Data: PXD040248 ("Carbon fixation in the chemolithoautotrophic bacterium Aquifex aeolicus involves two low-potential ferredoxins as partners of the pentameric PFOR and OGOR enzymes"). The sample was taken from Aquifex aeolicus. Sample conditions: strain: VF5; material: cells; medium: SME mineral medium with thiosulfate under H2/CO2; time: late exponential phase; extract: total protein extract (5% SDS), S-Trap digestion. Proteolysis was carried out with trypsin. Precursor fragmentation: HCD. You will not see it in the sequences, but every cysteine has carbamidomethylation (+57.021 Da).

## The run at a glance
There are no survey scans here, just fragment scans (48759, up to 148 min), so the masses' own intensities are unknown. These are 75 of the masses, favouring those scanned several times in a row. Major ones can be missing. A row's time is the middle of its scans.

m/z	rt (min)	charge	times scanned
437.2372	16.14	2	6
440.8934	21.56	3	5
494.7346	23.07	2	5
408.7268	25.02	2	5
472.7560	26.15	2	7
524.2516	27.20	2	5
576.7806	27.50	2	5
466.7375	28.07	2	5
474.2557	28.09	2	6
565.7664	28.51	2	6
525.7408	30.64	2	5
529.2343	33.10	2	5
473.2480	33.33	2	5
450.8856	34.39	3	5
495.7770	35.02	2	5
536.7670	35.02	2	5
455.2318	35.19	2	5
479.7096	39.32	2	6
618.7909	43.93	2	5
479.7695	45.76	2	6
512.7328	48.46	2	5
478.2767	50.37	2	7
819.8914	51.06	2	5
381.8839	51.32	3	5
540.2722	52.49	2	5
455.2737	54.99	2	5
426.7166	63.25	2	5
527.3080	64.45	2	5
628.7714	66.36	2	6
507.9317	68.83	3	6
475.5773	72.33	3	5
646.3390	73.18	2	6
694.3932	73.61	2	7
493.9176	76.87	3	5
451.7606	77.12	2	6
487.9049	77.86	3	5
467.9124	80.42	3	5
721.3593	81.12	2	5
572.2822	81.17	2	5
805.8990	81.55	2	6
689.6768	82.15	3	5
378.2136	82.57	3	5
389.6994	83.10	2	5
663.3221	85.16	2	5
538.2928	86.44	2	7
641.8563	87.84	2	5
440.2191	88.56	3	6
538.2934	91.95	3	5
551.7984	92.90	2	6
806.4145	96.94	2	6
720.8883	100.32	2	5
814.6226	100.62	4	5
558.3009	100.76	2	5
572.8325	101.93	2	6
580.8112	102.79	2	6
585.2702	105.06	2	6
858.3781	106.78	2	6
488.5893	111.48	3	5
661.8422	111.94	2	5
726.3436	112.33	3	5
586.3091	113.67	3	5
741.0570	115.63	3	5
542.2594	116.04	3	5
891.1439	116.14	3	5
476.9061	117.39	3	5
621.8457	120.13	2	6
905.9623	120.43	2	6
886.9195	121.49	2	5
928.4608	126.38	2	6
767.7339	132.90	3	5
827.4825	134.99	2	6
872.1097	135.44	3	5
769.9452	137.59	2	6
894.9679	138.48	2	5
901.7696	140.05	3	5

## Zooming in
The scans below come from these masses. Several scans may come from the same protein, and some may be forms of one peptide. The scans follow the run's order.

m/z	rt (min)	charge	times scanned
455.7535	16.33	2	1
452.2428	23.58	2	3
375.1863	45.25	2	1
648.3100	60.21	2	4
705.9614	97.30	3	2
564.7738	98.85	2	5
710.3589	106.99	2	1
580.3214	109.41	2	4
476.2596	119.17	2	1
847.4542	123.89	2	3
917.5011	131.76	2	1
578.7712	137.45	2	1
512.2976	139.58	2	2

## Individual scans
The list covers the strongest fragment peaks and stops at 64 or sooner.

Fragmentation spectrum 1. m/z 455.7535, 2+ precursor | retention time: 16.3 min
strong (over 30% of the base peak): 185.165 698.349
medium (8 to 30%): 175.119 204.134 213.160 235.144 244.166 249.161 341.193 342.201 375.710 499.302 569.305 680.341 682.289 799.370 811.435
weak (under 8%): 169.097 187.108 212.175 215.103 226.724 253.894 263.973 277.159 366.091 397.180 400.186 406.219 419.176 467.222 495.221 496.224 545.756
Peak identities:
185.165 a2
187.108 y2-NH3
204.134 y2
213.160 b2
341.193 y3
342.201 b3
406.219 y7(2+)
495.221 int(EIDH)
569.305 y5
680.341 y6-H2O
698.349 y6
811.435 y7
Leading candidate: VIEIDHGK, 99%
From: Phosphoglycerate mutase (pgmA, O67797)

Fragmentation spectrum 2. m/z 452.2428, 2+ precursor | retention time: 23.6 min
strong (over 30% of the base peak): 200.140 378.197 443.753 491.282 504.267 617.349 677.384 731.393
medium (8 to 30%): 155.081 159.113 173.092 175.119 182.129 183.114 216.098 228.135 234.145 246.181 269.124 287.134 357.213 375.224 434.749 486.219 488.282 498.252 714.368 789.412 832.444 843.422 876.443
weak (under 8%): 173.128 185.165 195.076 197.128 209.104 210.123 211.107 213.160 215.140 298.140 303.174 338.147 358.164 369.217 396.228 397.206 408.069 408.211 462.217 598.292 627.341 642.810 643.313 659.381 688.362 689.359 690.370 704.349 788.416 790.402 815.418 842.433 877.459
Peak identities:
155.081 b2-H2O
173.092 b2
246.181 y2
269.124 b3-H2O
287.134 b3
357.213 y3-H2O
358.164 int(EEV)
375.224 y3
408.211 y7-NH3(2+)
486.219 int(NLEE)
504.267 y4
617.349 y5
714.368 y6-NH3
731.393 y6
815.418 y7-NH3
832.444 y7
Leading candidate: ATNLEEVK, 99%
From: Glycine cleavage system H protein 1 (gcvH1, O67151)

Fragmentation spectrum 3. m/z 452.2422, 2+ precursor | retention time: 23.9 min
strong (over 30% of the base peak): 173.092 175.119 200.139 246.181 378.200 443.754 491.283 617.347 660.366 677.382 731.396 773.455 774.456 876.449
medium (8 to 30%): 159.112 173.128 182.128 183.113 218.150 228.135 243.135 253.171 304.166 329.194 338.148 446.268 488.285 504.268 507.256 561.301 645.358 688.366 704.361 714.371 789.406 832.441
The same precursor as scan 2 and at about the same time. Recurring here: that scan's b2, y2, y4, y5, y6 and y7.
Peak identities:
173.092 b2
246.181 y2
504.268 y4
617.347 y5
714.371 y6-NH3
731.396 y6
832.441 y7
Leading candidate: ATNLEEVK, 99%
From: Glycine cleavage system H protein 1 (gcvH1, O67151)

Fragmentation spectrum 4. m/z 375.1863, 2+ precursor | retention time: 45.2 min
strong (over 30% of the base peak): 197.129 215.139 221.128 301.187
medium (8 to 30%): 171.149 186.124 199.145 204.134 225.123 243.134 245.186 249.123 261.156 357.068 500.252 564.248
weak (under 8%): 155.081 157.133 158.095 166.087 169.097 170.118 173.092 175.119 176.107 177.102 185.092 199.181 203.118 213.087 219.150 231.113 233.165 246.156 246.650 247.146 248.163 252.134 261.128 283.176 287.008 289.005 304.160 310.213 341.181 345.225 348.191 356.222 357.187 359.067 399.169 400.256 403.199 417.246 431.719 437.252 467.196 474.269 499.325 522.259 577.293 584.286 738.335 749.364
Peak identities:
166.087 y1
169.097 b2-NH3
186.124 b2
249.123 y2-CH4SO
283.176 b3
403.199 y4-CH4SO
437.252 b5
467.196 y4
500.252 y5-CH4SO
564.248 y5
584.286 b6
749.364 p
Leading candidate: GKPPGM[Oxidation]F, 90%
From: Ferredoxin, 2Fe-2S (fdx4, O66511)

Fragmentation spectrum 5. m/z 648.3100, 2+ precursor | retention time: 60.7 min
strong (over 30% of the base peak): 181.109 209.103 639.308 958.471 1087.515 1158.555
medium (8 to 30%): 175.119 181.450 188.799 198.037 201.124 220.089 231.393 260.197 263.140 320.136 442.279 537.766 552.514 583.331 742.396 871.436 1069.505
Peak identities:
175.119 y1
181.109 a2
209.103 b2
320.136 b3-H2O
442.279 y4
639.308 p-H2O(2+)
742.396 y6
871.436 y7
958.471 y8
1069.505 y9-H2O
1087.515 y9
1158.555 y10
Leading candidate: HAESEWNPIGR, 99%
From: Phosphoglycerate mutase (pgmA, O67797)

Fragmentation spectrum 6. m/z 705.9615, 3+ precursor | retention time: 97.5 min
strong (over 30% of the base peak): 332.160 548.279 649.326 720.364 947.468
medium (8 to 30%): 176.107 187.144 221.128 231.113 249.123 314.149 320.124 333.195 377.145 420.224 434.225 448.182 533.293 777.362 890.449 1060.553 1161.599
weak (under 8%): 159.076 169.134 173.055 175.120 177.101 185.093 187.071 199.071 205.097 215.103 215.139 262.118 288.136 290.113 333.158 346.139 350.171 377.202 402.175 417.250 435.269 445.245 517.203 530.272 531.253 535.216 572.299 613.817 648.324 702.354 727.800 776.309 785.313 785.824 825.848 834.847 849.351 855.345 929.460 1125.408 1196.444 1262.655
Peak identities: no ion series assigned
Leading candidate: not identified
Several fragments fit a peptide of similar m/z: FTTIGIEDVGTEK, 2+, precursor 705.36. Ions: b2 249.123, b3 350.171, y3 377.202, y4 434.225, y5 533.293, y6 648.324, y7 777.362, y8 890.449, y9 947.468, y10 1060.553, y11 1161.599, y12 1262.655

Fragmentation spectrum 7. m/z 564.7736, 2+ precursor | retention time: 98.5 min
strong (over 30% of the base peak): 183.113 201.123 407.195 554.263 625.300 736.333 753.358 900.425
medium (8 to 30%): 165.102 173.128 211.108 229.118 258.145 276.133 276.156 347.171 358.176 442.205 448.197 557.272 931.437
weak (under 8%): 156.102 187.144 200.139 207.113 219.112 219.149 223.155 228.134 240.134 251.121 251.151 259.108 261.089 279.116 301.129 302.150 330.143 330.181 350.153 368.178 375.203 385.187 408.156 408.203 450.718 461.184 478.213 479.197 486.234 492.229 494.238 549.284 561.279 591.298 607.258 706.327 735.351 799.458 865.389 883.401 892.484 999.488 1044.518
Peak identities:
201.123 a2
211.108 b2-H2O
219.112 int(AF)
229.118 b2
251.121 int(FM-CO)
258.145 y2-H2O
261.089 int(ME)
276.133 int(FQ)
276.156 y2
279.116 int(FM)
347.171 int(FQA)
350.153 int(AFM)
358.176 b3-H2O
368.178 y6-H2O(2+)
375.203 int(VFQ)
407.195 y3
408.156 int(FME)
442.205 y7-NH3(2+)
450.718 y7(2+)
478.213 int(QAFM)
479.197 int(AFME)
486.234 b4-H2O
494.238 int(FQAF)
554.263 y4
557.272 b5-H2O
625.300 y5
735.351 y6-H2O
736.333 y6-NH3
753.358 y6
883.401 y7-NH3
900.425 y7
999.488 y8
Leading candidate: EVFQAFMEK, 99%
From: Ferredoxin, 2Fe-2S (fdx4, O66511)

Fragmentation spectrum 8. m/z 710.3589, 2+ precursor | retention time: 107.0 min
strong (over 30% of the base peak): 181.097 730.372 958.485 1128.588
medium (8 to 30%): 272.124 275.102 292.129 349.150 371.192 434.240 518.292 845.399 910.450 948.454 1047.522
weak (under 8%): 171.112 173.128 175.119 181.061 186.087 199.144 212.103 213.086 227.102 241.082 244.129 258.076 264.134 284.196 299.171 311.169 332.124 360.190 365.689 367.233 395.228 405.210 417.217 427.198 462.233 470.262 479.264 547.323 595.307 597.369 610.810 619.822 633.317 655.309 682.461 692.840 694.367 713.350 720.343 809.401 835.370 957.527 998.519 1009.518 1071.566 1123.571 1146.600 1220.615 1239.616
Peak identities:
171.112 int(GL)
175.119 y1
186.087 int(QG)
213.086 int(DP)
264.134 a2
275.102 b2-NH3
284.196 int(GLL)
292.129 b2
299.171 int(QGL)
332.124 b3-NH3
349.150 b3
365.689 y6(2+)
405.210 y3
434.240 a4
462.233 b4
518.292 y4
619.822 y11-H2O(2+)
633.317 y5
713.350 y6-NH3
730.372 y6
845.399 y7
958.485 y8
1071.566 y9
1128.588 y10
1239.616 y11-NH3
Leading candidate: YQGLLDPDLTER, 99%
From: Phosphoglycerate mutase (pgmA, O67797)
Further peaks fit a co-eluting peptide: LSPNVTDVTEFAK, 2+, precursor 710.87. Ions: y5 595.307, y7 809.401, y8 910.450, y9 1009.518, y11 1220.615

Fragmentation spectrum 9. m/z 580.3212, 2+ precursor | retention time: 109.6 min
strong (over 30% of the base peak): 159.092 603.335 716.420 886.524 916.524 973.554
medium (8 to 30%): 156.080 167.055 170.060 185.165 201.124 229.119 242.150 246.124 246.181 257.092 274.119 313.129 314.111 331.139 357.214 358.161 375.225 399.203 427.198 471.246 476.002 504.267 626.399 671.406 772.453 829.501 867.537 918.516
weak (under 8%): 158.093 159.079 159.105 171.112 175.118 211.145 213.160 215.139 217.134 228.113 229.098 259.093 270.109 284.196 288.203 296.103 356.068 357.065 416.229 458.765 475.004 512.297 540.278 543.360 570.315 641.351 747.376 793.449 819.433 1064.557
Peak identities:
159.092 immonium W
171.112 int(GL)
185.165 int(LV-CO)
201.124 int(VE-CO)
213.160 int(LV)
229.119 int(VE)
246.124 a2
246.181 y2
259.093 int(EE)
274.119 b2
284.196 int(GLL)
313.129 b3-H2O
331.139 b3
357.214 y3-H2O
358.161 int(VEE)
375.225 y3
471.246 int(LVEE)
504.267 y4
603.335 y5
716.420 y6
829.501 y7
886.524 y8
973.554 y9
Leading candidate: WSGLLVEEVK, 99%
From: Phosphoglycerate mutase (pgmA, O67797)

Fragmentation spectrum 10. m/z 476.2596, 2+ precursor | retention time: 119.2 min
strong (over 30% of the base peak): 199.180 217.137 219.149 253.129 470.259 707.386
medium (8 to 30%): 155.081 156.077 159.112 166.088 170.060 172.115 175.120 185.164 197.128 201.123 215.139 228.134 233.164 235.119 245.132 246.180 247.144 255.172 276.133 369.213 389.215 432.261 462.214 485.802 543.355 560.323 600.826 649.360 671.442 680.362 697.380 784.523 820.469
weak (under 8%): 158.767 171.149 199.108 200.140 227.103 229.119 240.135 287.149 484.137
Peak identities:
217.137 a2
245.132 b2
246.180 y2
389.215 int(LFQ)
432.261 y3
462.214 int(FQW)
560.323 y4
707.386 y5
820.469 y6
Leading candidate: MLFQWVK, 99%
From: Glycine cleavage system H protein 1 (gcvH1, O67151)

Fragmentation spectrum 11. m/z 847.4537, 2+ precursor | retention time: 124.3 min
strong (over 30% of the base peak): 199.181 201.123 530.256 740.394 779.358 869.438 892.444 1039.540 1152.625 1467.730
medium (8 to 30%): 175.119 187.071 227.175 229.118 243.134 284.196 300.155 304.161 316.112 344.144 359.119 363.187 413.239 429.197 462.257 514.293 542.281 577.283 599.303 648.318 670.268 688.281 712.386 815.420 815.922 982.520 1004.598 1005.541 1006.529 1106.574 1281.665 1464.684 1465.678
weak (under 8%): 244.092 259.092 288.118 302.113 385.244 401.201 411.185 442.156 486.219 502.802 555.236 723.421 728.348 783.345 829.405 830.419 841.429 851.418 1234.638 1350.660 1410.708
Peak identities:
175.119 y1
187.071 int(GE)
199.181 a2
227.175 b2
243.134 int(EI)
259.092 int(EE)
284.196 b3
300.155 int(IGE)
304.161 y2
316.112 int(GEE)
385.244 a4
413.239 b4
429.197 int(IGEE)
530.256 y4
542.281 b5
712.386 b7
740.394 y6
851.418 y7-H2O
869.438 y7
982.520 y8
1039.540 y9
1152.625 y10
1281.665 y11
1410.708 y12
1467.730 y13
Leading candidate: IIGEEIGLEPIPEER, 99%
From: Phosphoglycerate mutase (pgmA, O67797)
Further peaks fit a co-eluting peptide: DIDDQTLIMADVSEK, 2+, precursor 846.90. Ions: b2 229.118, b3 344.144, y3 363.187, y4 462.257, y5 577.283, y6 648.318, b6 688.281, y7 779.358, y8 892.444, y10 1106.574, y11 1234.638, y13 1464.684

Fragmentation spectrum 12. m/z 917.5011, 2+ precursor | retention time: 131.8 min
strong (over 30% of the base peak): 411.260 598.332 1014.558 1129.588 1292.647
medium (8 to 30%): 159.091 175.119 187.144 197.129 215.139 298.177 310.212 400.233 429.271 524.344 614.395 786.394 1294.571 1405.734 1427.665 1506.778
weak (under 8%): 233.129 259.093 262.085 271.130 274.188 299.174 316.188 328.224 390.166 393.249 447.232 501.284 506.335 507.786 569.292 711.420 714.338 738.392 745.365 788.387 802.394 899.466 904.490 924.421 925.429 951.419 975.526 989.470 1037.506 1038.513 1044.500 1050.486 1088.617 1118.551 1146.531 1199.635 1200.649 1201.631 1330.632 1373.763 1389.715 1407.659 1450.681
Peak identities:
175.119 y1
187.144 a2
197.129 b2-H2O
215.139 b2
274.188 y2
298.177 int(TLT-H2O)
310.212 b3-H2O
316.188 int(TLT)
328.224 b3
411.260 b4-H2O
429.271 b4
507.786 y9(2+)
524.344 b5-H2O
614.395 y5
711.420 y6-H2O
1014.558 y9
1129.588 y10
1292.647 y11
1405.734 y12
1506.778 y13
Leading candidate: LTLTIYDPSTDQIVVR, 99%
From: Transcriptional regulator (NifA family) (nifA, O66591)

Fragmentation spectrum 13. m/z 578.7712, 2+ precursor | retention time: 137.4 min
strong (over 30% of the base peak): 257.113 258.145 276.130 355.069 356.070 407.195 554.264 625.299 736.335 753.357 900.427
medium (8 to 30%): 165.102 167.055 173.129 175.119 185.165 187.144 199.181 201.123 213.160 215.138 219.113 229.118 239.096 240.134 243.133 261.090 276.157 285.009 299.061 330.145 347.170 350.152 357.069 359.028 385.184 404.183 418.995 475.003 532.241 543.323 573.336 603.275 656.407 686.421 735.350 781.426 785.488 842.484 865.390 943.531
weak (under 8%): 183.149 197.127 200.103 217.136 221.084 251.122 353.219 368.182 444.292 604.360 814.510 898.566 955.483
Compared with scan 7, the neutral mass is about 28.00 Da heavier. Recurring here: scan 7's y2, y3, y4, y5, y6 and y7. Shifted by that mass: that scan's b2 to 257.113.
Peak identities:
200.103 int(QA)
219.113 int(AF)
229.118 a2
257.113 b2
258.145 y2-H2O
261.090 int(ME)
276.157 y2
347.170 int(FQA)
350.152 int(AFM)
368.182 y6-H2O(2+)
404.183 b3
407.195 y3
532.241 b4
554.264 y4
603.275 b5
625.299 y5
735.350 y6-H2O
736.335 y6-NH3
753.357 y6
900.427 y7
Leading candidate: [Formyl]-EVFQAFMEK, 90%
From: Ferredoxin, 2Fe-2S (fdx4, O66511)

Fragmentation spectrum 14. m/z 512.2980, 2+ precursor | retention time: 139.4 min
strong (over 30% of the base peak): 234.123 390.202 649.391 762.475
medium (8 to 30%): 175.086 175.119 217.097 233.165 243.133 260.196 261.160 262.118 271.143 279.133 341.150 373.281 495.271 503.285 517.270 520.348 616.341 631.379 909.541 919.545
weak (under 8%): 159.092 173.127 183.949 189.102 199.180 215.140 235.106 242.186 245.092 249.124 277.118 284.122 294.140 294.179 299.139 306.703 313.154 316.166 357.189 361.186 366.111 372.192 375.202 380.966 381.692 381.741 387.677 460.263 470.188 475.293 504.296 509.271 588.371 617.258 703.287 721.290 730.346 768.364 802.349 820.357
Peak identities:
215.140 int(LE-CO)
233.165 int(FL-CO)
234.123 a2
242.186 y2-H2O
243.133 int(LE)
245.092 b2-NH3
249.124 int(EF-CO)
260.196 y2
261.160 int(FL)
262.118 b2
277.118 int(EF)
357.189 b3-H2O
372.192 int(FLE-H2O)
373.281 y3
375.202 b3
381.741 y6(2+)
390.202 int(FLE)
503.285 int(LEFL)
520.348 y4
631.379 y5-H2O
649.391 y5
762.475 y6
909.541 y7
Leading candidate: NFLEFLLK, 99%
From: Phosphoglycerate mutase (pgmA, O67797)

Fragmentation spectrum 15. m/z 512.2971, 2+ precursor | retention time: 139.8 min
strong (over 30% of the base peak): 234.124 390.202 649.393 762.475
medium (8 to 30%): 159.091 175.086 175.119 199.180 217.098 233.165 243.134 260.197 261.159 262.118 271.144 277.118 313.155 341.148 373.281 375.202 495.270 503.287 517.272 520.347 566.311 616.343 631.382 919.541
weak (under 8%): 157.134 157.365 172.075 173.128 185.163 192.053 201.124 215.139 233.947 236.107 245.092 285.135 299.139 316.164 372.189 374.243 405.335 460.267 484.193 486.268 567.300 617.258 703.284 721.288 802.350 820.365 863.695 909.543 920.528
Same precursor as scan 14 and at about the same time. The peaks in common include that scan's b2, b3, y2, y3, y4, y5, y6 and y7.
Peak identities:
215.139 int(LE-CO)
233.165 int(FL-CO)
234.124 a2
243.134 int(LE)
245.092 b2-NH3
260.197 y2
261.159 int(FL)
262.118 b2
277.118 int(EF)
372.189 int(FLE-H2O)
373.281 y3
374.243 int(FLL)
375.202 b3
390.202 int(FLE)
503.287 p-H2O(2+)
520.347 y4
631.382 y5-H2O
649.393 y5
762.475 y6
909.543 y7
Leading candidate: NFLEFLLK, 99%
From: Phosphoglycerate mutase (pgmA, O67797)

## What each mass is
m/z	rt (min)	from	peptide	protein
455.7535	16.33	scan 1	VIEIDHGK	pgmA
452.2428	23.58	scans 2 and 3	ATNLEEVK	gcvH1
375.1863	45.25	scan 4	GKPPGM[Oxidation]F	fdx4
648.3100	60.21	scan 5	HAESEWNPIGR	pgmA
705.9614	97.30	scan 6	unlabelled	-
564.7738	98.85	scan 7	EVFQAFMEK	fdx4
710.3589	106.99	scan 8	YQGLLDPDLTER	pgmA
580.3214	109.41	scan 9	WSGLLVEEVK	pgmA
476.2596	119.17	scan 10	MLFQWVK	gcvH1
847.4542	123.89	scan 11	IIGEEIGLEPIPEER	pgmA
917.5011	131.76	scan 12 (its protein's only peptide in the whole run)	LTLTIYDPSTDQIVVR	nifA (rests on one peptide)
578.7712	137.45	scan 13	[Formyl]-EVFQAFMEK	fdx4
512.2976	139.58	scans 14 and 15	NFLEFLLK	pgmA

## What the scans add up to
- Scans 1, 5, 8, 9, 11, 14 and 15: 6 peptides of Phosphoglycerate mutase (pgmA, O67797). These scans cover residues 9-31, 65-97 and 131-138 of its 212 residues.
- Scans 2, 3 and 10: 2 peptides of Glycine cleavage system H protein 1 (gcvH1, O67151). These scans cover residues 14-20 and 108-115 of its 143 residues.
- Scans 4, 7 and 13: 2 peptides of Ferredoxin, 2Fe-2S (fdx4, O66511). These scans cover residues 30-38 and 105-111 of its 111 residues.